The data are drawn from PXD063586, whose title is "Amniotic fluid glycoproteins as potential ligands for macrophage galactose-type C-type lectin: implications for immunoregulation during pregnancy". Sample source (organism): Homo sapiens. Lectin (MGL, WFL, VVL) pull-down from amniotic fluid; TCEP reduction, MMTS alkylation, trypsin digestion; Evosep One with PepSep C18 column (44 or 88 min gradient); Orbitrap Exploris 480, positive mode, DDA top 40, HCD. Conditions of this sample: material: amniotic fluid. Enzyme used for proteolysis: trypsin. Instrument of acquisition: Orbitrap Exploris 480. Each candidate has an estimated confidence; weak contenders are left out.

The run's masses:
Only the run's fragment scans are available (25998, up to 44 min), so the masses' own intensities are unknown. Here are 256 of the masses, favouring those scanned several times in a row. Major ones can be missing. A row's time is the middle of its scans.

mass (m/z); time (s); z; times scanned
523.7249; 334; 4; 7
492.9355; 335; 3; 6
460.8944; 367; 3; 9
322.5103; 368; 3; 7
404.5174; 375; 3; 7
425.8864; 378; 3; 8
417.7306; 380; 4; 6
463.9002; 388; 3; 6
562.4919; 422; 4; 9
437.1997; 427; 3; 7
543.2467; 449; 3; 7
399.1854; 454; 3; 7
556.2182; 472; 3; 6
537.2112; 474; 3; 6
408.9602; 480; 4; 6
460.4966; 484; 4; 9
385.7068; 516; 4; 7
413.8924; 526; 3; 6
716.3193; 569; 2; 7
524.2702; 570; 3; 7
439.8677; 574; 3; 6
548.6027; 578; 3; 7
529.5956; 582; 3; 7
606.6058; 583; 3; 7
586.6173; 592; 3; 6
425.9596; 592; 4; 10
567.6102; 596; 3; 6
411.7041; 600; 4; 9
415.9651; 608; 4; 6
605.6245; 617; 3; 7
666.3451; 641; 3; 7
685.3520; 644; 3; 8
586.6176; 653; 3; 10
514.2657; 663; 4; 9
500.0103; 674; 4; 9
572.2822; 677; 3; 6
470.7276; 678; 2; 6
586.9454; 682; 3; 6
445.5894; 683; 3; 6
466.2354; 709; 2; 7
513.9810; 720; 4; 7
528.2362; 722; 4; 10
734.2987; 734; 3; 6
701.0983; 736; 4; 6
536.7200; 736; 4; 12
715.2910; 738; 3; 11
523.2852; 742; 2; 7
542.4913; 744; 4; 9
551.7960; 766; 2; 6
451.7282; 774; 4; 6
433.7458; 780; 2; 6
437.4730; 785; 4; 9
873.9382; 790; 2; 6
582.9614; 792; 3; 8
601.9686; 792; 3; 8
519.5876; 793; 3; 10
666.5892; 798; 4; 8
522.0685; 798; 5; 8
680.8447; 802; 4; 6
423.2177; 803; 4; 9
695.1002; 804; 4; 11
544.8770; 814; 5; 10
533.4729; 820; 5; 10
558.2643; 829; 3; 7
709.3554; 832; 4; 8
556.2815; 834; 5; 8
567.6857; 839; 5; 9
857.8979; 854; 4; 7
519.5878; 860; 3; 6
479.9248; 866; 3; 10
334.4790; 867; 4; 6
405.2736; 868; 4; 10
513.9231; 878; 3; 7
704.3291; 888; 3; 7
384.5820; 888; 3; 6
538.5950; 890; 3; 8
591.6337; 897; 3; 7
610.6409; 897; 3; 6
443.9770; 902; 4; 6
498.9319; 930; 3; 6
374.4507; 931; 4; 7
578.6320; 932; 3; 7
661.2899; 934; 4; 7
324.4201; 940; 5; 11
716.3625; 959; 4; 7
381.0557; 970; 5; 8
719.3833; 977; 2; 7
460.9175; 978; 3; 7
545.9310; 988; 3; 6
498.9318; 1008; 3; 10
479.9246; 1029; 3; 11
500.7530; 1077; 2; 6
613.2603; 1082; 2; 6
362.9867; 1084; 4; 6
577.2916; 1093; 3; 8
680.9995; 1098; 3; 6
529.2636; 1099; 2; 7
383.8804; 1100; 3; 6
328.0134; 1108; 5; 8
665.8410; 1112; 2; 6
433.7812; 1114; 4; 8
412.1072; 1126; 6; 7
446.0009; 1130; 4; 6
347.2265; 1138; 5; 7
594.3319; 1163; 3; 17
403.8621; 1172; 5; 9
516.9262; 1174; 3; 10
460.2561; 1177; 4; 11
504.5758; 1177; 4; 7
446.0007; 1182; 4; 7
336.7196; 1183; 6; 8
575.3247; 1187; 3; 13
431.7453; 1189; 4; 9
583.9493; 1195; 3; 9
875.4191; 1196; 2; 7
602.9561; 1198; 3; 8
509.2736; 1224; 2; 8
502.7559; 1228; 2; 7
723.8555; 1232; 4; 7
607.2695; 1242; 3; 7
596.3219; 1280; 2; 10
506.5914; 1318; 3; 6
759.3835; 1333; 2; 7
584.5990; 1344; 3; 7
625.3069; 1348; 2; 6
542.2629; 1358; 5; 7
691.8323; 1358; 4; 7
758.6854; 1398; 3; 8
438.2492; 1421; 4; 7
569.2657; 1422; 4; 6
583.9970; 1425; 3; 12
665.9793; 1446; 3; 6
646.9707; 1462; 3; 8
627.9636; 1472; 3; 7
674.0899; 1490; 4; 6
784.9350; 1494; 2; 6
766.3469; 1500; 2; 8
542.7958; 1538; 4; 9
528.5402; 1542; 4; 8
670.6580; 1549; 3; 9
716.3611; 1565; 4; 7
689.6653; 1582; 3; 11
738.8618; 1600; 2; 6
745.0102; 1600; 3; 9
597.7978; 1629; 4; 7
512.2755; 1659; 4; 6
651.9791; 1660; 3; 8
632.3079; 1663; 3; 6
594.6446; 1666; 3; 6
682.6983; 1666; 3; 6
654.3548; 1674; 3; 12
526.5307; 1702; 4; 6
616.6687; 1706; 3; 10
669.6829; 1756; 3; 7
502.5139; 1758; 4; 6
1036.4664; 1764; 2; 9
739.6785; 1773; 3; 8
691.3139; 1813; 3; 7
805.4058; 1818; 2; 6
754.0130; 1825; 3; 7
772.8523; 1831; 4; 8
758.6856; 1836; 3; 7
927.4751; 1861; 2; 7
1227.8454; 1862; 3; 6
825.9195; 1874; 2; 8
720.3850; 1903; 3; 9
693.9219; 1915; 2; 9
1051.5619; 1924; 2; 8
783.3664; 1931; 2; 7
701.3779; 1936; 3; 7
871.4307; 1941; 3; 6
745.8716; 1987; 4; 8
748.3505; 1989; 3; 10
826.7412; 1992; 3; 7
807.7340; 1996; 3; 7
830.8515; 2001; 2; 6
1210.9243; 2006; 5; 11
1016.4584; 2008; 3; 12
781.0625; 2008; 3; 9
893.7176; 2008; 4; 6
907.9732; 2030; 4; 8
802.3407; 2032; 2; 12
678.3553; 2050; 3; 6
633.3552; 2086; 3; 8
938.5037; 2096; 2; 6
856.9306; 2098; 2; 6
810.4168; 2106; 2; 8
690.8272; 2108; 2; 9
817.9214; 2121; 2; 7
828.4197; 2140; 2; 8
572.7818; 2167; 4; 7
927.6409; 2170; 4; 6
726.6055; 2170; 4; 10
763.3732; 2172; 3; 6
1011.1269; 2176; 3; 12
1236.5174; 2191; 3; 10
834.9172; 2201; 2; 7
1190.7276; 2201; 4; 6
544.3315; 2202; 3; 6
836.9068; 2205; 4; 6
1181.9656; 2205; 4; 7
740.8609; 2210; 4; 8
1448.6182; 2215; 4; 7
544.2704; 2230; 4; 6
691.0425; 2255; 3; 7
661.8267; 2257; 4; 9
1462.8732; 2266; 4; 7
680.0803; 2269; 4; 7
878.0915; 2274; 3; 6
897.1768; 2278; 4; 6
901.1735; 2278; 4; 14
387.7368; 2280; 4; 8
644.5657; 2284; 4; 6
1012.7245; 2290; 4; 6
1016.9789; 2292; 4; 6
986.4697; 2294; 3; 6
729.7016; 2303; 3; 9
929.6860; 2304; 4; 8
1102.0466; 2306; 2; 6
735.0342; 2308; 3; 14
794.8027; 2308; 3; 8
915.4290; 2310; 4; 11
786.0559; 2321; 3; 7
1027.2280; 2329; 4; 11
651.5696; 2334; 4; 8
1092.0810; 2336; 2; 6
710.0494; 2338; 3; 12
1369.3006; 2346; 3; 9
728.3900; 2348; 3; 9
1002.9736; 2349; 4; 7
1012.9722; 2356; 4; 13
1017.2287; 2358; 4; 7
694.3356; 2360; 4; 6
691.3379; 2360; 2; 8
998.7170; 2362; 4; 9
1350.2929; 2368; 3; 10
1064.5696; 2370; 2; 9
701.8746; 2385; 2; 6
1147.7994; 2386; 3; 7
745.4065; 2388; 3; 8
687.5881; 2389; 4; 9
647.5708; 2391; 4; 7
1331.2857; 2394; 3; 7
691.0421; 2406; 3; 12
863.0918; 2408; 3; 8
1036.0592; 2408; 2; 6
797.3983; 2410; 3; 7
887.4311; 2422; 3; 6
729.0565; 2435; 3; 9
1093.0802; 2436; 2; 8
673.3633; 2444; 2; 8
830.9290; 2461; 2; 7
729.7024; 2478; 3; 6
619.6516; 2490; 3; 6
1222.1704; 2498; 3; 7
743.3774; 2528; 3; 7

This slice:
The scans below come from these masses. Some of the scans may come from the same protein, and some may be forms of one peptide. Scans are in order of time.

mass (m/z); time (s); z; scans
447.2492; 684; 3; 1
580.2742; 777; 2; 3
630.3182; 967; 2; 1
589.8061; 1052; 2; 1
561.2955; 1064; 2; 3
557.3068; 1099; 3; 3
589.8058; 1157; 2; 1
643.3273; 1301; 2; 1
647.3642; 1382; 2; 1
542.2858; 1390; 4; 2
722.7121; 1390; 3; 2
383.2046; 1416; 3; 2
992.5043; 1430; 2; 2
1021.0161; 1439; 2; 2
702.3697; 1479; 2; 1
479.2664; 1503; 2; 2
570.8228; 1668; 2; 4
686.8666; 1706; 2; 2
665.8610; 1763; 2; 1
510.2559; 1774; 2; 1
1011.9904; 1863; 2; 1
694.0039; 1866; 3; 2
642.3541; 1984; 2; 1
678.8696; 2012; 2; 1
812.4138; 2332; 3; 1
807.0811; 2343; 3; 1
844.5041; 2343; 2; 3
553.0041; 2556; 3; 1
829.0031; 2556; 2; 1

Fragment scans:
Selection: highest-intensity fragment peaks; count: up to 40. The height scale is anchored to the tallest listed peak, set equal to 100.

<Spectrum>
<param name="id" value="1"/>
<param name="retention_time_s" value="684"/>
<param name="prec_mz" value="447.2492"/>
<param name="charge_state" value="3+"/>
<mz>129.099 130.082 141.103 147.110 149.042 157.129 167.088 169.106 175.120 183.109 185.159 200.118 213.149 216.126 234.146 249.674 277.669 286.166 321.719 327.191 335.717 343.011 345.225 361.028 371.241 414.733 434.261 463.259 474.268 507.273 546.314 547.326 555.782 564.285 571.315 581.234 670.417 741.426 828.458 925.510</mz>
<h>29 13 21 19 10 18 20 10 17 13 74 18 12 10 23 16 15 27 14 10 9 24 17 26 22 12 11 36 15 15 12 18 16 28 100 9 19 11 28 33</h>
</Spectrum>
Leading candidate: LVNGQSH(cam)ISLSK - medium
Fragment annotation: y7 = 828.458 | y2 = 234.146 | y1 = 147.110 | y10-NH3^2 = 555.782 | y9^2 = 507.273 | y7^2 = 414.733 | y4 = 434.261 | y6 = 741.426

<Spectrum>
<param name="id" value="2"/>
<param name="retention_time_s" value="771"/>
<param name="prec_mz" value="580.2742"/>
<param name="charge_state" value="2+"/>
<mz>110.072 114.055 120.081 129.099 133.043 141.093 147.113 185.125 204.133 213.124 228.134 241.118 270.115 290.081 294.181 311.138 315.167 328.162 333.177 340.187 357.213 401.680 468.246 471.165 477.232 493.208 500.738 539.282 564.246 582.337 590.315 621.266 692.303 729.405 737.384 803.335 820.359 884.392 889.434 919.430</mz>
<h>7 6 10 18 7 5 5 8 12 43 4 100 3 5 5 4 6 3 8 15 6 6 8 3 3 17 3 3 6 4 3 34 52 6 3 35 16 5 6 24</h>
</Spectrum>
Leading candidate: (+26)-VDVQAGAC(cam)EGK - fairly high
Fragment annotation: b2 = 241.118 | y7 = 692.303 | a2 = 213.124 | y8-NH3 = 803.335 | y6 = 621.266 | y9 = 919.430 | y4 = 493.208 | y8 = 820.359 | b3 = 340.187 | y2 = 204.133 | b4 = 468.246 | y3 = 333.177 | immonium C(cam) = 133.043 | y5 = 564.246 | y8-H2O^2 = 401.680 | y3-H2O = 315.167 | int C(cam)E = 290.081 | y1 = 147.113 | int VQ = 228.134 | y6^2 = 311.138 | int QAGA = 328.162 | b5 = 539.282

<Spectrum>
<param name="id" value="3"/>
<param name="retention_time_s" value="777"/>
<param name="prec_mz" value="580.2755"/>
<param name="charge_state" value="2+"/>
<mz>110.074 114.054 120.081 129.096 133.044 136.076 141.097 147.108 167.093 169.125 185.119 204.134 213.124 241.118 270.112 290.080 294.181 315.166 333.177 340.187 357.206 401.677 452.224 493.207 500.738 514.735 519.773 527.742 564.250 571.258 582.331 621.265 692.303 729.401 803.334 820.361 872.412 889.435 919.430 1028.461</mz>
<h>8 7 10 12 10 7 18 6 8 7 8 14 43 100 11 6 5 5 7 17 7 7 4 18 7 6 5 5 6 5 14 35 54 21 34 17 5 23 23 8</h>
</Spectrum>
The same precursor as scan 2 and at about the same time. The peaks in common include that scan's y2, y3, y4, y5, y6, y7, y8 and y9.
Leading candidate: (+26)-VDVQAGAC(cam)EGK - fairly high
Fragment annotation: b2 = 241.118 | y7 = 692.303 | a2 = 213.124 | y6 = 621.265 | y8-NH3 = 803.334 | y9 = 919.430 | y4 = 493.207 | y8 = 820.361 | b3 = 340.187 | y2 = 204.134 | immonium C(cam) = 133.044 | y3 = 333.177 | y8-H2O^2 = 401.677 | int C(cam)E = 290.080 | y5 = 564.250 | y3-H2O = 315.166

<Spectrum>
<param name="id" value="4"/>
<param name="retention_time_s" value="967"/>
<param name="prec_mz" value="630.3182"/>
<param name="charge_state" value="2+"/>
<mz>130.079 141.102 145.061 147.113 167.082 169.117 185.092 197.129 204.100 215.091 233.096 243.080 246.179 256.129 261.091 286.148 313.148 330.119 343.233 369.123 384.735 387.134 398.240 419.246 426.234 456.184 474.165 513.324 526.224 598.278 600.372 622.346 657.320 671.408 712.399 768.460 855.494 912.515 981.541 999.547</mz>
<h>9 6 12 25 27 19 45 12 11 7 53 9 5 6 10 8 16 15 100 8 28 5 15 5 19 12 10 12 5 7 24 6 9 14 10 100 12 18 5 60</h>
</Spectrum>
Leading candidate: EMSGSPASGIPVK - high
Fragment annotation: y3 = 343.233 | y8 = 768.460 | y11 = 999.547 | a2 = 233.096 | int SP = 185.092 | y8^2 = 384.735 | int SP-H2O = 167.082 | y1 = 147.113 | y6 = 600.372 | int PASGI = 426.234 | y10 = 912.515 | int GSPA = 313.148 | y7 = 671.408 | y9 = 855.494 | int SG = 145.061 | int PV = 197.129 | b2 = 261.091 | b5-H2O = 474.165 | b2-H2O = 243.080 | int SPA = 256.129 | y11-H2O = 981.541 | y2 = 246.179 | b4-H2O = 387.134 | y9-H2O^2 = 419.246

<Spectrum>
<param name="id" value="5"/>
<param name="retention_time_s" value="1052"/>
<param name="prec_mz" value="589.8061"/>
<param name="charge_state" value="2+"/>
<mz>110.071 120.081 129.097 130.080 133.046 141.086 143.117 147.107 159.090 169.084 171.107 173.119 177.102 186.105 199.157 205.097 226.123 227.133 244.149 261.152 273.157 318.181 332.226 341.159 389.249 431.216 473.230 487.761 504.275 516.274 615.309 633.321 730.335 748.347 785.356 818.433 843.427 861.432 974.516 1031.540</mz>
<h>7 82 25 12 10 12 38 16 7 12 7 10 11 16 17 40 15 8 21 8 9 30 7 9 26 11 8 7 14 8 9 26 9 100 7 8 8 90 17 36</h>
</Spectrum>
Leading candidate: FGLLDEDGK(cam)K - medium; FGLLDEDGKK(cam) - very low
The peaks do not settle the modification site.
Fragment annotation under the best match: y6 = 748.347 | y7 = 861.432 | immonium F = 120.081 | b2 = 205.097 | y9 = 1031.540 | b3 = 318.181 | y3 = 389.249 | y5 = 633.321 | y8 = 974.516 | y4 = 504.275 | y7^2 = 431.216 | a2 = 177.102 | y6-H2O = 730.335 | y5-H2O = 615.309 | y7-H2O = 843.427 | y9^2 = 516.274 | y2 = 332.226 | y8^2 = 487.761

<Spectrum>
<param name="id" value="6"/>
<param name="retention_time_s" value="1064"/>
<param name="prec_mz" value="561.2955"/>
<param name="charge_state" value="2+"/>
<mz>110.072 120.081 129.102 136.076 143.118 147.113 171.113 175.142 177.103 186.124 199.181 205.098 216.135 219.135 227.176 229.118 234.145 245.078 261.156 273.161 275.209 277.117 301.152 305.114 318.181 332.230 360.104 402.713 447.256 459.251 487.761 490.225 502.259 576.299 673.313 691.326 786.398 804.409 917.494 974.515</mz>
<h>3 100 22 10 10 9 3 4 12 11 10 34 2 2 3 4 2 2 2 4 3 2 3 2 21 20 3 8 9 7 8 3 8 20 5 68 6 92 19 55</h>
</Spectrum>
Leading candidate: FGLLDEDGKK - high
Fragment annotation: immonium F = 120.081 | y7 = 804.409 | y6 = 691.326 | y9 = 974.515 | b2 = 205.098 | y1-H2O = 129.102 | b3 = 318.181 | y5 = 576.299 | y3 = 332.230 | y8 = 917.494 | a2 = 177.103 | int GK = 186.124 | int GL-CO = 143.118 | int LL-CO = 199.181 | y1 = 147.113 | y4 = 447.256 | y9^2 = 487.761 | y7^2 = 402.713 | y8^2 = 459.251 | y7-H2O = 786.398 | y6-H2O = 673.313 | int LD = 229.118 | int DED = 360.104 | int LL = 227.176 | int GL = 171.113 | int DGK = 301.152 | y2 = 275.209 | int DE = 245.078

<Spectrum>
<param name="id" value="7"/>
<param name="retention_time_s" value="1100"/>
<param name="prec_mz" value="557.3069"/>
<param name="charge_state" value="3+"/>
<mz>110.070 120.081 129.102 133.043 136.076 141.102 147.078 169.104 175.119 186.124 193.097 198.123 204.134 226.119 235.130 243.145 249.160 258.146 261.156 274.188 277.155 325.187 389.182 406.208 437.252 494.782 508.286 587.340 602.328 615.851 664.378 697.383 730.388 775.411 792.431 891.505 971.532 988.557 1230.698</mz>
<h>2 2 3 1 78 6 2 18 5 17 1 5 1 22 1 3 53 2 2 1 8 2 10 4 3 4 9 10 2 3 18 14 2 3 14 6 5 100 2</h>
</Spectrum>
Leading candidate: YIYGK(cam)PVQGVAYVR - fairly high
Fragment annotation: y9 = 988.557 | immonium Y = 136.076 | a2 = 249.160 | y6 = 664.378 | y12^2 = 697.383 | y7 = 792.431 | y10^2 = 587.340 | y4 = 508.286 | b2 = 277.155 | y8 = 891.505 | y1 = 175.119 | y9-NH3 = 971.532 | y9^2 = 494.782 | int YGK(cam) = 406.208 | y11^2 = 615.851 | y7-NH3 = 775.411 | y3 = 437.252 | int GK(cam) = 243.145 | int PVQ = 325.187 | y11 = 1230.698 | y2 = 274.188

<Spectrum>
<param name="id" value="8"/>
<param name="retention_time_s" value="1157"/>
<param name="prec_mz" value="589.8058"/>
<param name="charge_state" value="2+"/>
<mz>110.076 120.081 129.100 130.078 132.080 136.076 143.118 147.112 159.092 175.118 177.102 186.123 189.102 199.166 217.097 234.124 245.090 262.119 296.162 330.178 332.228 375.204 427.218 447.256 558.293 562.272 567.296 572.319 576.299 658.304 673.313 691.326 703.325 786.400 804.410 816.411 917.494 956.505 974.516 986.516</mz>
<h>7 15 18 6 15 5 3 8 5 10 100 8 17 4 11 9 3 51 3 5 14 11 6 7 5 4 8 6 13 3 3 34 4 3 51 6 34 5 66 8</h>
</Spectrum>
Compared with scan 6, the neutral mass is about 57.02 Da heavier. Recurring here: that scan's y1, y3, y4, y5, y6, y7, y8 and y9. Moved by the same mass: that scan's b2 to 262.119, b3 to 375.204.
Leading candidate: (cam)-FGLLDEDGKK - fairly high
Fragment annotation: a1 = 177.102 | y9 = 974.516 | y7 = 804.410 | b2 = 262.119 | y8 = 917.494 | y6 = 691.326 | immonium F = 120.081 | y3 = 332.228 | y5 = 576.299 | b3 = 375.204 | a2 = 234.124 | y1 = 147.112 | int GK = 186.123 | y4 = 447.256 | y9-H2O = 956.505 | y5-H2O = 558.293 | y7-H2O = 786.400 | y6-H2O = 673.313

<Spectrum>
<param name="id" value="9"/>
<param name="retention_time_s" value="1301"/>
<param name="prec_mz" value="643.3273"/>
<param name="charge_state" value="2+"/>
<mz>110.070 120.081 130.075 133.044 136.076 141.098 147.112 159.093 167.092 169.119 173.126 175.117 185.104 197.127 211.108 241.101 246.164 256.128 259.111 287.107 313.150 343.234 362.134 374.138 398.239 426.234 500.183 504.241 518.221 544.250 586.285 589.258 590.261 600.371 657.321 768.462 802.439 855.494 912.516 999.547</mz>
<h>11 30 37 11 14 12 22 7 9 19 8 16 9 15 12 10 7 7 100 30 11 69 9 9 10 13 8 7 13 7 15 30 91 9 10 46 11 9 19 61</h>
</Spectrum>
Relative to scan 4, this peptide measures about 26.02 Da heavier. Shared peaks include that scan's y1, y3, y6, y8, y9, y10 and y11. Moved by the same mass: scan 4's b2 to 287.107.
Leading candidate: (+26)-EMSGSPASGIPVK - fairly high
Fragment annotation: a2 = 259.111 | y3 = 343.234 | y11 = 999.547 | y8 = 768.462 | b2 = 287.107 | y1 = 147.112 | y10 = 912.516 | int PV = 197.127 | int PASGI = 426.234 | int GSPA = 313.150 | y6 = 600.371 | b3 = 374.138 | y9 = 855.494 | b5-H2O = 500.183 | int SPA = 256.128

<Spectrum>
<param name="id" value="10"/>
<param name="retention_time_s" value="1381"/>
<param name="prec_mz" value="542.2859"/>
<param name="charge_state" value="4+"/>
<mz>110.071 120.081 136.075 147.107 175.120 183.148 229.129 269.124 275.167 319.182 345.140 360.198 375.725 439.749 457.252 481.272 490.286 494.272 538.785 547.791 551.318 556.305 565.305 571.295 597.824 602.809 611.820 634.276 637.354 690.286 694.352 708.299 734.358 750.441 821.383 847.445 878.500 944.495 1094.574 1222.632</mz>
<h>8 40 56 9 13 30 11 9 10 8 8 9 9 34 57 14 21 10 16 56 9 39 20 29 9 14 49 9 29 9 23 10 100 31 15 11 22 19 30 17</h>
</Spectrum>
Leading candidate: (+26)-RGHLFLQTDQPIYNPGQR - low
Fragment annotation: y6 = 734.358 | y4 = 457.252 | b9^2 = 547.791 | immonium Y = 136.075 | b10^2 = 611.820 | immonium F = 120.081 | b7^2 = 439.749 | b6 = 750.441 | b9 = 1094.574 | b5 = 637.354 | y5 = 571.295 | b7 = 878.500 | b4 = 490.286 | y8 = 944.495 | b10 = 1222.632 | b9-H2O^2 = 538.785 | b8-H2O^2 = 481.272 | b10-H2O^2 = 602.809 | y1 = 175.120 | y7 = 847.445 | y4^2 = 229.129 | b6^2 = 375.725 | y3 = 360.198 | int NPG = 269.124 | immonium H = 110.071 | b5^2 = 319.182 | int QTD = 345.140

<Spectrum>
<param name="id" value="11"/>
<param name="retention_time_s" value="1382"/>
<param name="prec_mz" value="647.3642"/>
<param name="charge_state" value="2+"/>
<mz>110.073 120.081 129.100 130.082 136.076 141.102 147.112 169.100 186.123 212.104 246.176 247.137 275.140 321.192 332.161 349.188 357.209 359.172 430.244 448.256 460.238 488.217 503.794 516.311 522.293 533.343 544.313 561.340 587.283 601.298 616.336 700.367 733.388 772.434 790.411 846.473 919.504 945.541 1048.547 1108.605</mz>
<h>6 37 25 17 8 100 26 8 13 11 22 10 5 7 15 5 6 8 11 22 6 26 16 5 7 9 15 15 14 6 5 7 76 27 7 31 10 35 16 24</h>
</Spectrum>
Leading candidate: K(cam)YVLPNFEVK - low; (cam)-KYVLPNFEVK - very low
The peaks do not settle the modification site.
Fragment annotation under the best match: y6 = 733.388 | immonium F = 120.081 | y8 = 945.541 | y7 = 846.473 | b6 = 772.434 | int PNFE = 488.217 | y1 = 147.112 | y9 = 1108.605 | b3 = 448.256 | b8 = 1048.547 | b4-NH3 = 544.313 | b2-NH3 = 332.161 | b4 = 561.340 | int PNFEV = 587.283 | b3-H2O = 430.244 | int PN = 212.104 | b7 = 919.504 | a4 = 533.343 | int PNF = 359.172 | immonium Y = 136.076 | a2 = 321.192 | y4 = 522.293 | b2 = 349.188

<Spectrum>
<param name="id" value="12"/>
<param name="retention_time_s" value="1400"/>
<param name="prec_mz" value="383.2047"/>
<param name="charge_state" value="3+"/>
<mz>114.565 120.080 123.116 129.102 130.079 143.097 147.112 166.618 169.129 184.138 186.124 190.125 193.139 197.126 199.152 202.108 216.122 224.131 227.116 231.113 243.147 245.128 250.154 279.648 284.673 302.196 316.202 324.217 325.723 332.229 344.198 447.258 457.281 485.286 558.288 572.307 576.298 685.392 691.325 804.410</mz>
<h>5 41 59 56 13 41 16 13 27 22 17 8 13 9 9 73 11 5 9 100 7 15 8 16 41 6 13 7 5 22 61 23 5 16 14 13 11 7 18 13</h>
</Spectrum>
Compared with scan 6, the neutral mass is about 26.02 Da heavier. Shared peaks include that scan's y1, y3, y4, y5, y6 and y7. Moved by the same mass: scan 6's b2 to 231.113, b3 to 344.198.
Leading candidate: (+26)-FGLLDEDGKK - fairly high
Fragment annotation: b2 = 231.113 | b3 = 344.198 | y1-H2O = 129.102 | immonium F = 120.080 | y4 = 447.258 | y3 = 332.229 | y6 = 691.325 | int GK = 186.124 | y1 = 147.112 | y5-H2O^2 = 279.648 | y5-H2O = 558.288 | y3^2 = 166.618 | a3 = 316.202 | y7 = 804.410 | b5 = 572.307 | y5 = 576.298 | y4^2 = 224.131 | b4 = 457.281

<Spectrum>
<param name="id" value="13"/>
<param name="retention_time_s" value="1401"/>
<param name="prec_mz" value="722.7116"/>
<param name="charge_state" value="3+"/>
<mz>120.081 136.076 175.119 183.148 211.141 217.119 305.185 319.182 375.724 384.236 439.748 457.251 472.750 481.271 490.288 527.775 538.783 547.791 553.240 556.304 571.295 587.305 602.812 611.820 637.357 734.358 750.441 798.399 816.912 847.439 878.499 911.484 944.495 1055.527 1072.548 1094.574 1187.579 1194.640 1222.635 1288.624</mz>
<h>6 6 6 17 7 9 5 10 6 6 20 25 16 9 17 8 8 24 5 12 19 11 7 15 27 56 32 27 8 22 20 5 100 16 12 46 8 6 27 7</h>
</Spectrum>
Leading candidate: (+26)-RGHLFLQTDQPIYNPGQR - fairly high
Fragment annotation: y8 = 944.495 | y6 = 734.358 | b9 = 1094.574 | b6 = 750.441 | b5 = 637.357 | b10 = 1222.635 | y4 = 457.251 | b9^2 = 547.791 | y7 = 847.439 | b7 = 878.499 | y5 = 571.295 | b4 = 490.288 | y8^2 = 472.750 | y9-NH3 = 1055.527 | b10^2 = 611.820 | y9 = 1072.548 | b5^2 = 319.182 | b8-H2O^2 = 481.271 | b9-H2O^2 = 538.783 | y10 = 1187.579 | b10-H2O^2 = 602.812 | y11 = 1288.624 | immonium Y = 136.076 | b6^2 = 375.724 | immonium F = 120.081 | y1 = 175.119 | a10 = 1194.640

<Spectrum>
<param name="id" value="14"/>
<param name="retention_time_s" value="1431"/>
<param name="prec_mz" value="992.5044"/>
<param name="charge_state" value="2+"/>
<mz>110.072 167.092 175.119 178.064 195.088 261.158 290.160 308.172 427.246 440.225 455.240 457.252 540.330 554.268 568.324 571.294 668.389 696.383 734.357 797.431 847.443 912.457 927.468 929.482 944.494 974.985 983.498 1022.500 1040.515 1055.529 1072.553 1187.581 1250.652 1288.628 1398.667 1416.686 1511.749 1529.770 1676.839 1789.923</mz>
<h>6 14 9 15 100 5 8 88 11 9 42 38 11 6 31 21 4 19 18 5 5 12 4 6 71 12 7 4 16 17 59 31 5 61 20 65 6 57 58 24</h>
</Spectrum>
Relative to scan 13, the neutral mass is about 182.12 Da lighter. Shared peaks include that scan's y4, y5, y6, y7, y8, y9, y10 and y11. Shifted by that mass: scan 13's b4 to 308.172 (b3 here), b5 to 455.240 (b4 here), b6 to 568.324 (b5 here), b7 to 696.383 (b6 here), b9 to 912.457 (b8 here).
Leading candidate: GHLFLQTDQPIYNPGQR - high
Fragment annotation: b2 = 195.088 | b3 = 308.172 | y8 = 944.494 | y12 = 1416.686 | y11 = 1288.628 | y9 = 1072.553 | y14 = 1676.839 | y13 = 1529.770 | b4 = 455.240 | y4 = 457.252 | y10 = 1187.581 | b5 = 568.324 | y15 = 1789.923 | y5 = 571.294 | y12-H2O = 1398.667 | b6 = 696.383 | y6 = 734.357 | y9-NH3 = 1055.529 | b9 = 1040.515 | a2 = 167.092 | b8 = 912.457 | a4 = 427.246 | a5 = 540.330 | y4-NH3 = 440.225 | y1 = 175.119 | b3-H2O = 290.160 | precursor-H2O^2 = 983.498 | immonium H = 110.072 | y5-NH3 = 554.268 | y13-H2O = 1511.749 | int LF = 261.158 | b11 = 1250.652 | b7 = 797.431 | y7 = 847.443 | b9-H2O = 1022.500 | y8-NH3 = 927.468 | a6 = 668.389

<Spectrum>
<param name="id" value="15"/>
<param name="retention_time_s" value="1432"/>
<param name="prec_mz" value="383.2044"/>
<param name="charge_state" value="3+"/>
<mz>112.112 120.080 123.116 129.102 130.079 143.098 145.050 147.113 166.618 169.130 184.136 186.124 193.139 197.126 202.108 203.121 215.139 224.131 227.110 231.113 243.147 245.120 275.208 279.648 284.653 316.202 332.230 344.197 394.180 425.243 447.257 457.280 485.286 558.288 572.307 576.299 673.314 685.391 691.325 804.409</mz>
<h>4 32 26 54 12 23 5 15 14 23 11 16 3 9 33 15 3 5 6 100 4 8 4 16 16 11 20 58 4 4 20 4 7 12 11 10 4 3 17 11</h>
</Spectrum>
The same precursor as scan 12. Shared peaks include that scan's y1, y3, y3^2, y4, y4^2, y5, y6 and y7.
Leading candidate: (+26)-FGLLDEDGKK - fairly high
Fragment annotation: b2 = 231.113 | b3 = 344.197 | y1-H2O = 129.102 | immonium F = 120.080 | y4 = 447.257 | y3 = 332.230 | y6 = 691.325 | y5-H2O^2 = 279.648 | int GK = 186.124 | y1 = 147.113 | y3^2 = 166.618 | y5-H2O = 558.288 | b5 = 572.307 | y7 = 804.409 | a3 = 316.202 | y5 = 576.299 | y4^2 = 224.131 | y6-H2O = 673.314 | y2 = 275.208 | b4 = 457.280

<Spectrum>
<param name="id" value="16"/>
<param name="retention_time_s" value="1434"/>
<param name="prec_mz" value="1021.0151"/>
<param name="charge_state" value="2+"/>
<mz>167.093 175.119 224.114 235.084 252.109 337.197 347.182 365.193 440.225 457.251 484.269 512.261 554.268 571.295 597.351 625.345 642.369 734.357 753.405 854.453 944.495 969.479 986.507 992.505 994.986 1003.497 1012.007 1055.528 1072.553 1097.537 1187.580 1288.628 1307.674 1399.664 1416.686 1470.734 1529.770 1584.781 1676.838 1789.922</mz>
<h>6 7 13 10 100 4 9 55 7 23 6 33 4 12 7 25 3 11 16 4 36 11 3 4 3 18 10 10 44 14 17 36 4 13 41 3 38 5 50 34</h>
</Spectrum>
Against scan 14, this peptide measures about 57.02 Da heavier. The peaks in common include scan 14's y8, y9, y10, y11, y12, y13, y14 and y15. Moved by the same mass: scan 14's b2 to 252.109, b3 to 365.193, b4 to 512.261, b5 to 625.345, b6 to 753.405.
Leading candidate: GH(cam)LFLQTDQPIYNPGQR - medium; (cam)-GHLFLQTDQPIYNPGQR - very low
The peaks do not settle the modification site.
Fragment annotation under the best match: b2 = 252.109 | b3 = 365.193 | y14 = 1676.838 | y9 = 1072.553 | y12 = 1416.686 | y13 = 1529.770 | y11 = 1288.628 | y8 = 944.495 | y15 = 1789.922 | b4 = 512.261 | b5 = 625.345 | y4 = 457.251 | y10 = 1187.580 | b6 = 753.405 | b9 = 1097.537 | a2 = 224.114 | y12-NH3 = 1399.664 | y5 = 571.295 | b8 = 969.479 | y6 = 734.357 | y9-NH3 = 1055.528 | precursor-H2O^2 = 1012.007 | b3-H2O = 347.182 | a5 = 597.351 | y4-NH3 = 440.225 | y1 = 175.119 | a4 = 484.269 | b13 = 1584.781 | b7 = 854.453 | y16^2 = 992.505 | a3 = 337.197 | y5-NH3 = 554.268 | b11 = 1307.674 | b12 = 1470.734

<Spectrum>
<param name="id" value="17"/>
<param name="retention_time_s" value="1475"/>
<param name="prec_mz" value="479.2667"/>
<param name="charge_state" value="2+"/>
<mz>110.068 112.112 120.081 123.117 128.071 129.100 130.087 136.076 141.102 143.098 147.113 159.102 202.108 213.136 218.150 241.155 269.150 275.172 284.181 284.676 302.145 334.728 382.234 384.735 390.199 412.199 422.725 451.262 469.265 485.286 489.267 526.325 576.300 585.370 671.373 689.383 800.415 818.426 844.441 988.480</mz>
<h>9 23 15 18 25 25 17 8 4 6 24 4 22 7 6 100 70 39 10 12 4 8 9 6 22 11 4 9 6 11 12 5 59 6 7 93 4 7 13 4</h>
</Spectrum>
Leading candidate: (+26)-LELSVDGAK - fairly high
Fragment annotation: a2 = 241.155 | y7 = 689.383 | b2 = 269.150 | y6 = 576.300 | y3 = 275.172 | y1 = 147.113 | a1 = 112.112 | y4 = 390.199 | y1-NH3 = 130.087 | y5 = 489.267 | b3 = 382.234 | y7-H2O = 671.373 | y8 = 818.426 | y2 = 218.150 | b4 = 469.265 | y8-H2O = 800.415

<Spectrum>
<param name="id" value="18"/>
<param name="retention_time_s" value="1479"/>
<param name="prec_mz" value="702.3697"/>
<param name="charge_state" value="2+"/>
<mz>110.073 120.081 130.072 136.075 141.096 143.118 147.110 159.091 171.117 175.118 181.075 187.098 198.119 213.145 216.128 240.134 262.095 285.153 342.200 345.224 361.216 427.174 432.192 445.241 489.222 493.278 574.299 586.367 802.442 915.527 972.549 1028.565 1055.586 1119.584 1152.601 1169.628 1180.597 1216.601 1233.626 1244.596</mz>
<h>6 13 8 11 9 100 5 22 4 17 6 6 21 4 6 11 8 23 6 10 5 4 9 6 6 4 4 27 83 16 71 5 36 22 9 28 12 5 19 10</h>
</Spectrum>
Leading candidate: (cam)-LNM(ox)GITDLQGLR - fairly high
Fragment annotation: a1 = 143.118 | y7 = 802.442 | y9 = 972.549 | y10-CH4SO = 1055.586 | y11-CH4SO = 1169.628 | y5 = 586.367 | b2 = 285.153 | y10 = 1119.584 | y11 = 1233.626 | y1 = 175.118 | y8 = 915.527 | y3 = 345.224 | b3 = 432.192 | y6-H2O^2 = 342.200 | y11-NH3 = 1216.601

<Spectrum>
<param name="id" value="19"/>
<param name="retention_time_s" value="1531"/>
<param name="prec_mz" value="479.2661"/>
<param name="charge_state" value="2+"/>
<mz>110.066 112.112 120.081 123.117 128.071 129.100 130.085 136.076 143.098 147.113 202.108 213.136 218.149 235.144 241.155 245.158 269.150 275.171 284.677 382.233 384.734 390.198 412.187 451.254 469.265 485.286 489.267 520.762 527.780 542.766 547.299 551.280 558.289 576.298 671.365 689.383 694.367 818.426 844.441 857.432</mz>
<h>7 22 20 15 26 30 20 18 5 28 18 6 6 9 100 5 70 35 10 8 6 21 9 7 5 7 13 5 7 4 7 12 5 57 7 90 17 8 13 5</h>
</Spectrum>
The same precursor as scan 17. Recurring here: scan 17's y1, y2, y3, y4, y5, y6, y7 and y8.
Leading candidate: (+26)-LELSVDGAK - fairly high
Fragment annotation: a2 = 241.155 | y7 = 689.383 | b2 = 269.150 | y6 = 576.298 | y3 = 275.171 | y1 = 147.113 | a1 = 112.112 | y4 = 390.198 | y1-NH3 = 130.085 | y5 = 489.267 | b3 = 382.233 | y8 = 818.426 | y7-H2O = 671.365 | b4-H2O = 451.254 | y2 = 218.149 | b4 = 469.265 | y6-H2O = 558.289

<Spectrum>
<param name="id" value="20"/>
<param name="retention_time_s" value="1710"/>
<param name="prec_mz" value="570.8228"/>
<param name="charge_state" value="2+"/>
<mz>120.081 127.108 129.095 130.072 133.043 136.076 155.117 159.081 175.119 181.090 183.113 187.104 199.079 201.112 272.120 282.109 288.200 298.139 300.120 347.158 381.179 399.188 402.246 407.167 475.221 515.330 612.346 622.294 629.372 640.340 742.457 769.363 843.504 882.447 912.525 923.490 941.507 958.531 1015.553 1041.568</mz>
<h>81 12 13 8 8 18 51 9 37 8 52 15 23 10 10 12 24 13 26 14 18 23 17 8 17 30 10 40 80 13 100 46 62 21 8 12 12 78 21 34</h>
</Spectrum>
Leading candidate: (+26)-VGDTLNLNLR - medium
Fragment annotation: y6 = 742.457 | y5 = 629.372 | y8 = 958.531 | y7 = 843.504 | b2 = 183.113 | a2 = 155.117 | y1 = 175.119 | y4 = 515.330 | y2 = 288.200 | b4 = 399.188 | y9 = 1015.553 | b4-H2O = 381.179 | y3 = 402.246 | b3 = 298.139 | y8-NH3 = 941.507 | y5-NH3 = 612.346

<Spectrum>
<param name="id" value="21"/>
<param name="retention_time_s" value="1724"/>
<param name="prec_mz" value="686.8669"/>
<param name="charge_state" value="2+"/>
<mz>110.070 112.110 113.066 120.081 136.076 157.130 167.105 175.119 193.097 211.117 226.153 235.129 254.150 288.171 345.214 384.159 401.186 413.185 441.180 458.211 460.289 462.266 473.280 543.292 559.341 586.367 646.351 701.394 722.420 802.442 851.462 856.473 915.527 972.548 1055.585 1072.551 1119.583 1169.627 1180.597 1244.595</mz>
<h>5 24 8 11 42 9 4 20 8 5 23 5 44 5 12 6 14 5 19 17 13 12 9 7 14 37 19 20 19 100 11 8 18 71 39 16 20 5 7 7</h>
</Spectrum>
Against scan 18, the neutral mass is about 31.01 Da lighter. The peaks in common include that scan's y1, y5, y7, y8, y9 and y10. Moved by the same mass: that scan's b2 to 254.150, b3 to 401.186.
Leading candidate: (+26)-LNM(ox)GITDLQGLR - medium
Fragment annotation: y7 = 802.442 | y9 = 972.548 | b2 = 254.150 | y10-CH4SO = 1055.585 | y5 = 586.367 | a1 = 112.110 | a2 = 226.153 | y1 = 175.119 | y6 = 701.394 | y10 = 1119.583 | b4-NH3 = 441.180 | y8 = 915.527 | b4 = 458.211 | b3 = 401.186 | y4 = 473.280 | b11-H2O = 1180.597 | b3-NH3 = 384.159 | y11-CH4SO = 1169.627

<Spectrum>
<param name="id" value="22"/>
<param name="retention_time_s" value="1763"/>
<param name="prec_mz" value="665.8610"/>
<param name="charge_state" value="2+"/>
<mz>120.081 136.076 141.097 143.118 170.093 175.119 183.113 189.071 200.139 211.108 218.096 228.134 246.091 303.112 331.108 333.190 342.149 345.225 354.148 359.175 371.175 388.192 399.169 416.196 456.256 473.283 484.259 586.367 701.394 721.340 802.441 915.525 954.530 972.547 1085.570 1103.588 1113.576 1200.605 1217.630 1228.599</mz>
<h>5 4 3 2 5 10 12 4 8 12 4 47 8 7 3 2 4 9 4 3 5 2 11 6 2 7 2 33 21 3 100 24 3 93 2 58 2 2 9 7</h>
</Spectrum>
Against scan 18, the neutral mass is about 73.02 Da lighter. Recurring here: scan 18's y1, y3, y5, y7, y8 and y9. Shifted by that mass: scan 18's b3 to 359.175.
Leading candidate: LNMGITDLQGLR - high
Fragment annotation: y7 = 802.441 | y9 = 972.547 | y10 = 1103.588 | b2 = 228.134 | y5 = 586.367 | y8 = 915.525 | y6 = 701.394 | b2-NH3 = 211.108 | b4-NH3 = 399.169 | y1 = 175.119 | y11 = 1217.630 | y3 = 345.225 | int NM = 246.091 | a2 = 200.139 | y4 = 473.283 | int NMG = 303.112 | b4 = 416.196 | int MG = 189.071 | int NM-CO = 218.096 | b3-NH3 = 342.149 | y9-H2O = 954.530 | b3 = 359.175 | y11-NH3 = 1200.605 | y4-NH3 = 456.256 | y10-H2O = 1085.570

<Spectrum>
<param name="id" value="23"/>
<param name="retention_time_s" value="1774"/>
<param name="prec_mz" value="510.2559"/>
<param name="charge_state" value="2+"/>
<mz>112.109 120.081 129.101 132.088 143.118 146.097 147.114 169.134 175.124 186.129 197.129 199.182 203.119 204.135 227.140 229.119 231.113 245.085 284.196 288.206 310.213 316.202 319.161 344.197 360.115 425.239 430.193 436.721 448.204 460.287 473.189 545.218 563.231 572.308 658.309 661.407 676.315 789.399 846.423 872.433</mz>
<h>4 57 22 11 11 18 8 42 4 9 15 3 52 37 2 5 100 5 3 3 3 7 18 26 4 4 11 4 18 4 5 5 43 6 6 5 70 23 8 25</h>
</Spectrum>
Against scan 15, this peptide measures about 128.09 Da lighter. Recurring here: that scan's b2, b3, b5 and y1. Shifted by that mass: scan 15's y3 to 204.135 (y2 here), y4 to 319.161 (y3 here), y5 to 448.204 (y4 here), y6 to 563.231 (y5 here), y7 to 676.315 (y6 here).
Leading candidate: (+26)-FGLLDEDGK - medium
Fragment annotation: b2 = 231.113 | y6 = 676.315 | immonium F = 120.081 | a2 = 203.119 | y5 = 563.231 | y2 = 204.135 | b3 = 344.197 | y7 = 789.399 | y1-H2O = 129.101 | a1 = 146.097 | y3 = 319.161 | y4 = 448.204 | y4-H2O = 430.193 | y1 = 147.114 | y8 = 846.423 | a3 = 316.202 | y6-H2O = 658.309 | b5 = 572.308 | int LDED = 473.189 | y5-H2O = 545.218 | int LD = 229.119 | int GLL = 284.196

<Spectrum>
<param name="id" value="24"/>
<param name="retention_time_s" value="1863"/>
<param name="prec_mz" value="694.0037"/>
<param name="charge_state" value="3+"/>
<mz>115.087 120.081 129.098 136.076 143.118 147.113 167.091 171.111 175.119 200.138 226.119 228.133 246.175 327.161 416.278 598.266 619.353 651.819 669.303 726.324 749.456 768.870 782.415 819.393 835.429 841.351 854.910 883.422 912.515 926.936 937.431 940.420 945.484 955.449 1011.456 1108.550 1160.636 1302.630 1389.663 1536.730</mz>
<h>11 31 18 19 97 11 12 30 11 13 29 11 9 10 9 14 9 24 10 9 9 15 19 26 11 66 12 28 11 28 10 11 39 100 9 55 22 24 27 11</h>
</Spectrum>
Leading candidate: AVGSGATFSH(cam)YYYMILSR - fairly high
Fragment annotation: y16^2 = 955.449 | a2 = 143.118 | y8 = 1108.550 | y7 = 945.484 | immonium F = 120.081 | b2 = 171.111 | y15^2 = 926.936 | y14^2 = 883.422 | y10 = 1389.663 | y12^2 = 819.393 | y9 = 1302.630 | y9^2 = 651.819 | immonium Y = 136.076 | y6 = 782.415 | y11^2 = 768.870 | a3 = 200.138 | y13^2 = 854.910 | y11 = 1536.730 | b3 = 228.133 | y1 = 175.119

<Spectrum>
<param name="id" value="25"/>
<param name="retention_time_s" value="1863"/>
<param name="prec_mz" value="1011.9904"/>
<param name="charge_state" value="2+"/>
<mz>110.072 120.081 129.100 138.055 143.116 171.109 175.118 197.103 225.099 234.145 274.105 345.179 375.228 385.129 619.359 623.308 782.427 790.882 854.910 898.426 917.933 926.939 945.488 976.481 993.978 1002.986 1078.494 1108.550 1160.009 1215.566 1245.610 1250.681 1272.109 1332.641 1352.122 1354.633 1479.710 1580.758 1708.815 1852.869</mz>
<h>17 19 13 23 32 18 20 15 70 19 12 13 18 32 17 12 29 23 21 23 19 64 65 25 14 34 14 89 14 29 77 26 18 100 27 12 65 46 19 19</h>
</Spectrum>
Relative to scan 24, this peptide measures about 57.02 Da lighter. Shared peaks include that scan's y1, y6, y7 and y8. Shifted by that mass, divided by the ion's charge: that scan's y9 to 1245.610, y9^2 to 623.308, y10 to 1332.641, y11 to 1479.710, y12^2 to 790.882.
Leading candidate: AVGSGATFSHYYYMILSR - high
Fragment annotation: y10 = 1332.641 | y8 = 1108.550 | y9 = 1245.610 | int SH = 225.099 | y11 = 1479.710 | y7 = 945.488 | y16^2 = 926.939 | y12 = 1580.758 | precursor-H2O^2 = 1002.986 | a2 = 143.116 | y6 = 782.427 | y17^2 = 976.481 | y15^2 = 898.426 | y12^2 = 790.882 | y14^2 = 854.910 | y1 = 175.118 | immonium F = 120.081 | y16 = 1852.869 | y16-H2O^2 = 917.933 | y14 = 1708.815 | y5 = 619.359 | immonium H = 110.072 | int SH-CO = 197.103 | b11 = 1078.494 | y9^2 = 623.308

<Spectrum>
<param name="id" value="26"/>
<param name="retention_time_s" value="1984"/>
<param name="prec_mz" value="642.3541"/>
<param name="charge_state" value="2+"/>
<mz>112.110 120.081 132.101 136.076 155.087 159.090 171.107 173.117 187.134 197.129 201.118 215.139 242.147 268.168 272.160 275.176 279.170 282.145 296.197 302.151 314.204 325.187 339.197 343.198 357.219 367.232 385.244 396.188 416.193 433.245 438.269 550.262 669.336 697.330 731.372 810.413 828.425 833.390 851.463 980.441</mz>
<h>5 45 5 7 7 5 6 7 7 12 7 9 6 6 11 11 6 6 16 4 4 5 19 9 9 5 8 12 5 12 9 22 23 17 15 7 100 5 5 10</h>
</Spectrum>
Leading candidate: LTVAAPPSGGPGFL - high
Fragment annotation: y9 = 828.425 | immonium F = 120.081 | b3-H2O = 296.197 | y8 = 731.372 | int PPSGG = 396.188 | b2-H2O = 197.129 | y4 = 433.245 | int TVA = 272.160 | b5-H2O = 438.269 | int TVAA = 343.198 | b2 = 215.139 | b4 = 385.244 | y9-H2O = 810.413 | int PPS = 282.145 | y2 = 279.170 | b10 = 851.463 | y1 = 132.101 | b4-H2O = 367.232 | b3 = 314.204 | int PGF = 302.151

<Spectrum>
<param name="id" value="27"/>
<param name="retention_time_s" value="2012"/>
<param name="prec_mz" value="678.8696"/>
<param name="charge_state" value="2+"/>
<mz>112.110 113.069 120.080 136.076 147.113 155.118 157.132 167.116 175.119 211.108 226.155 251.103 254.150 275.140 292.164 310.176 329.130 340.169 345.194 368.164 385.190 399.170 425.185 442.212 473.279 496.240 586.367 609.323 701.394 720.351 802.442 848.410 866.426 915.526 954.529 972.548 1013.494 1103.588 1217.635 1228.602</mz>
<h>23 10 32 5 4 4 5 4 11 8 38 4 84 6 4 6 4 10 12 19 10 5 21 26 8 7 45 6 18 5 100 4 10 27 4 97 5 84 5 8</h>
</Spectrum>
Relative to scan 22, this peptide measures about 26.02 Da heavier. Recurring here: scan 22's y4, y5, y6, y7, y8, y9, y10 and y11. Shifted by that mass: scan 22's b2 to 254.150, b3 to 385.190, b4 to 442.212.
Leading candidate: (+26)-LNMGITDLQGLR - medium
Fragment annotation: y7 = 802.442 | y9 = 972.548 | b2 = 254.150 | y10 = 1103.588 | y5 = 586.367 | a2 = 226.155 | y8 = 915.526 | b4 = 442.212 | b4-NH3 = 425.185 | b3-NH3 = 368.164 | y6 = 701.394 | y1 = 175.119 | b3 = 385.190 | y4 = 473.279 | y11^2 = 609.323 | y11 = 1217.635 | y9-H2O = 954.529

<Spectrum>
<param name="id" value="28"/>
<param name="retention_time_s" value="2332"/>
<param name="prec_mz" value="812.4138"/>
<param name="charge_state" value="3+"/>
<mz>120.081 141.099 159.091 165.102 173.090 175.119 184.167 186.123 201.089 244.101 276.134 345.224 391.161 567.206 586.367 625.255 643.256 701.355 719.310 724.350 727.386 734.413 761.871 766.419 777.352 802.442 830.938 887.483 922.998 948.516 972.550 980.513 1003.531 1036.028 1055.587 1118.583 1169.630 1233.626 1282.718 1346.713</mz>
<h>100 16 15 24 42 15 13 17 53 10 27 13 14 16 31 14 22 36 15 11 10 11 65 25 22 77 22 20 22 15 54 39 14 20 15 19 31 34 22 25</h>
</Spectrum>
Against scan 18, this peptide measures about 1031.49 Da heavier. The peaks in common include scan 18's y1, y3, y5, y7, y9 and y11.
Leading candidate: AEFQDALEK(cam)LNM(ox)GITDLQGLR - fairly high
Fragment annotation: immonium F = 120.081 | y7 = 802.442 | y9 = 972.550 | b2 = 201.089 | a2 = 173.090 | y17^2 = 980.513 | y11 = 1233.626 | y5 = 586.367 | y11-CH4SO = 1169.630 | int FQ = 276.134 | y13^2 = 766.419 | y12 = 1346.713 | y16^2 = 922.998 | y12-CH4SO = 1282.718 | y14^2 = 830.938 | y18-NH3^2 = 1036.028 | y15^2 = 887.483 | y10-CH4SO = 1055.587 | y17-CH4SO^2 = 948.516 | y1 = 175.119 | int FQD = 391.161 | y3 = 345.224 | y13-CH4SO^2 = 734.413

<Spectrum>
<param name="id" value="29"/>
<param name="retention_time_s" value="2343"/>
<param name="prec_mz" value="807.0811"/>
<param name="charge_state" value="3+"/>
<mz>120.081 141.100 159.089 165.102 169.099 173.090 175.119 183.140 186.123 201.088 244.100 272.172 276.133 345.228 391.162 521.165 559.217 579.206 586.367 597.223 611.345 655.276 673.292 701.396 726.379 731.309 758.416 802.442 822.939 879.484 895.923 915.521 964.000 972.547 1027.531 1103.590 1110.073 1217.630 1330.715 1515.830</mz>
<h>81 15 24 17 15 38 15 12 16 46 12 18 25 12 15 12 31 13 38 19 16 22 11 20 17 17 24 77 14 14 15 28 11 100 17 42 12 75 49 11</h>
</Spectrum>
Compared with scan 28, the neutral mass is about 16.00 Da lighter. Shared peaks include that scan's b2, y1, y3, y5, y7 and y9. Shifted by that mass, divided by the ion's charge: scan 28's y11 to 1217.630, y12 to 1330.715, y13^2 to 758.416, y14^2 to 822.939, y15^2 to 879.484.
Leading candidate: AEFQDALEK(cam)LNMGITDLQGLR - fairly high
Fragment annotation: y9 = 972.547 | immonium F = 120.081 | y7 = 802.442 | y11 = 1217.630 | y12 = 1330.715 | b2 = 201.088 | y10 = 1103.590 | a2 = 173.090 | y5 = 586.367 | y8 = 915.521 | int FQ = 276.133 | y13^2 = 758.416 | y6 = 701.396 | y18-H2O^2 = 1027.531 | y1 = 175.119 | int FQD = 391.162 | y15^2 = 879.484 | y14^2 = 822.939 | y3 = 345.228 | y19^2 = 1110.073 | y17-NH3^2 = 964.000 | y13 = 1515.830

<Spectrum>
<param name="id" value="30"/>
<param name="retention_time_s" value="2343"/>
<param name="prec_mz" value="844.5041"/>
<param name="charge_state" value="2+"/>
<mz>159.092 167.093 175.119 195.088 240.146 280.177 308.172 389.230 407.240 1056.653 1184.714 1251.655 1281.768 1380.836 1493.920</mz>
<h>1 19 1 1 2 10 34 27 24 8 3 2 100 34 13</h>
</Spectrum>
Leading candidate: H(cam)LVPGAPFLLQALVR - very low; (cam)-HLVPGAPFLLQALVR - very low
The peaks do not settle the modification site.
Fragment annotation under the best match: y12 = 1281.768 | y13 = 1380.836 | b2 = 308.172 | b3-H2O = 389.230 | b3 = 407.240 | a1 = 167.093 | y14 = 1493.920 | a2 = 280.177 | y9 = 1056.653 | y11 = 1184.714 | y1 = 175.119

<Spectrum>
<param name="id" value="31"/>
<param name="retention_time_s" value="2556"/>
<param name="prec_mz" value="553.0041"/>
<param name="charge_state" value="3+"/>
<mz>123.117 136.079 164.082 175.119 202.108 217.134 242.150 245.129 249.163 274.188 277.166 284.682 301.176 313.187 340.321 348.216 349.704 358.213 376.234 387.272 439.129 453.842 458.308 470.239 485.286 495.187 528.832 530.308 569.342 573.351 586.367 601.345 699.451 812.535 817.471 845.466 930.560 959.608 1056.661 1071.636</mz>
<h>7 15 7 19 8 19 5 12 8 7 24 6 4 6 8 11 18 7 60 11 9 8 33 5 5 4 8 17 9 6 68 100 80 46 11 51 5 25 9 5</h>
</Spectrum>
Leading candidate: (+26)-HLVPGAPFLLQALVR - fairly high
Fragment annotation: b6 = 601.345 | y6 = 699.451 | y5 = 586.367 | b3 = 376.234 | b8 = 845.466 | y7 = 812.535 | y4 = 458.308 | y8 = 959.608 | b2 = 277.166 | int PF-CO = 217.134 | y1 = 175.119 | b7^2 = 349.704 | b5 = 530.308 | int PF = 245.129 | y3 = 387.272 | a8 = 817.471 | y9 = 1056.661 | y5-NH3 = 569.342 | y9^2 = 528.832 | y2 = 274.188 | int PFL = 358.213 | b1 = 164.082 | a6 = 573.351 | int LQA = 313.187 | int PGAPF = 470.239 | int LQ = 242.150 | b10 = 1071.636 | b6^2 = 301.176

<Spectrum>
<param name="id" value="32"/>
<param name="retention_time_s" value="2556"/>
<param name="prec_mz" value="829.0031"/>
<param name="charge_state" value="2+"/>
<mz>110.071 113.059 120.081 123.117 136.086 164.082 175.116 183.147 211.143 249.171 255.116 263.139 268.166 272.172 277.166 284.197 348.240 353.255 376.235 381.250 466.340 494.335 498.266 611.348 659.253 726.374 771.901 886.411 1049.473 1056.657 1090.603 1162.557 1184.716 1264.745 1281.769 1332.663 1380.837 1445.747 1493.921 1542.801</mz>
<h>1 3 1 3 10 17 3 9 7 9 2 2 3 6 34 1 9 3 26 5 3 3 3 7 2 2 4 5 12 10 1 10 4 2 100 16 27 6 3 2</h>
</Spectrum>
Leading candidate: (+26)-HLVPGAPFLLQALVR - low
Fragment annotation: y12 = 1281.769 | b2 = 277.166 | y13 = 1380.837 | b3 = 376.235 | b1 = 164.082 | y9 = 1056.657 | a1 = 136.086 | a2 = 249.171 | a3 = 348.240 | y11 = 1184.716 | y14 = 1493.921 | y1 = 175.116 | y12-NH3 = 1264.745 | immonium H = 110.071 | immonium F = 120.081 | int ALV = 284.197

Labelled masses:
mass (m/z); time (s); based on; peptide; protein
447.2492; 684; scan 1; LVNGQSH(cam)ISLSK (uncertain); C4B (or a close relative), if the peptide is right
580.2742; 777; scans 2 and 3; (+26)-VDVQAGAC(cam)EGK; C4B (or a close relative)
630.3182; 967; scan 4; EMSGSPASGIPVK; C4B (or a close relative)
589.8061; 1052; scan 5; FGLLDEDGK(cam)K (uncertain); C4B (or a close relative), if the peptide is right
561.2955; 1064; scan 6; FGLLDEDGKK; C4B (or a close relative)
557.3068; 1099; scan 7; YIYGK(cam)PVQGVAYVR; C4B (or a close relative)
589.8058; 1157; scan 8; (cam)-FGLLDEDGKK; C4B (or a close relative)
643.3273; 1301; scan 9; (+26)-EMSGSPASGIPVK; C4B (or a close relative)
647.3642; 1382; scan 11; K(cam)YVLPNFEVK (site uncertain); C4B (or a close relative)
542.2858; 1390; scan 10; (+26)-RGHLFLQTDQPIYNPGQR (uncertain); C4B (or a close relative), if the peptide is right
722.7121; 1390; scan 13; (+26)-RGHLFLQTDQPIYNPGQR; C4B (or a close relative)
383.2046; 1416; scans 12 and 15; (+26)-FGLLDEDGKK; C4B (or a close relative)
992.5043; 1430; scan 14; GHLFLQTDQPIYNPGQR; C4B (or a close relative)
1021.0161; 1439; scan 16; GH(cam)LFLQTDQPIYNPGQR (uncertain); C4B (or a close relative), if the peptide is right
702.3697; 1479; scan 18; (cam)-LNM(ox)GITDLQGLR; C4B (or a close relative)
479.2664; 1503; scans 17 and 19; (+26)-LELSVDGAK; C4B (or a close relative)
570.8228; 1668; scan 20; (+26)-VGDTLNLNLR (uncertain); C4B (or a close relative), if the peptide is right
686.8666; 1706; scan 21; (+26)-LNM(ox)GITDLQGLR (uncertain); C4B (or a close relative), if the peptide is right
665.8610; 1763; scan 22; LNMGITDLQGLR; C4B (or a close relative)
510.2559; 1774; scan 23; (+26)-FGLLDEDGK (uncertain); C4B (or a close relative), if the peptide is right
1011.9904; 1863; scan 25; AVGSGATFSHYYYMILSR; C4B (or a close relative)
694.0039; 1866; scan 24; AVGSGATFSH(cam)YYYMILSR; C4B (or a close relative)
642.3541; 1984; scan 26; LTVAAPPSGGPGFL; C4B (or a close relative)
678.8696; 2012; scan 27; (+26)-LNMGITDLQGLR (uncertain); C4B (or a close relative), if the peptide is right
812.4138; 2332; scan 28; AEFQDALEK(cam)LNM(ox)GITDLQGLR; C4B (or a close relative)
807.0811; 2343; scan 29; AEFQDALEK(cam)LNMGITDLQGLR; C4B (or a close relative)
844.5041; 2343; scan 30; H(cam)LVPGAPFLLQALVR (only a guess); C4B (or a close relative), if the peptide is right
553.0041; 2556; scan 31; (+26)-HLVPGAPFLLQALVR; C4B (or a close relative)
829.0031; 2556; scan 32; (+26)-HLVPGAPFLLQALVR (only a guess); C4B (or a close relative), if the peptide is right

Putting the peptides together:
- Scans 2, 3, 4, 6, 7, 8, 9, 11, 12, 13, 14, 15, 17, 18, 19, 22, 24, 25, 26, 28, 29 and 31: 13 peptides of Complement C4-B (C4B, P0C0L5). These scans cover residues 138-155, 235-244, 270-293, 317-337, 377-404, 460-473, 495-512 and 560-579 of its 1744 residues. Each could also come from a close relative. Scans 1, 5, 10, 16, 20, 21, 23, 27, 30 and 32 may belong here too.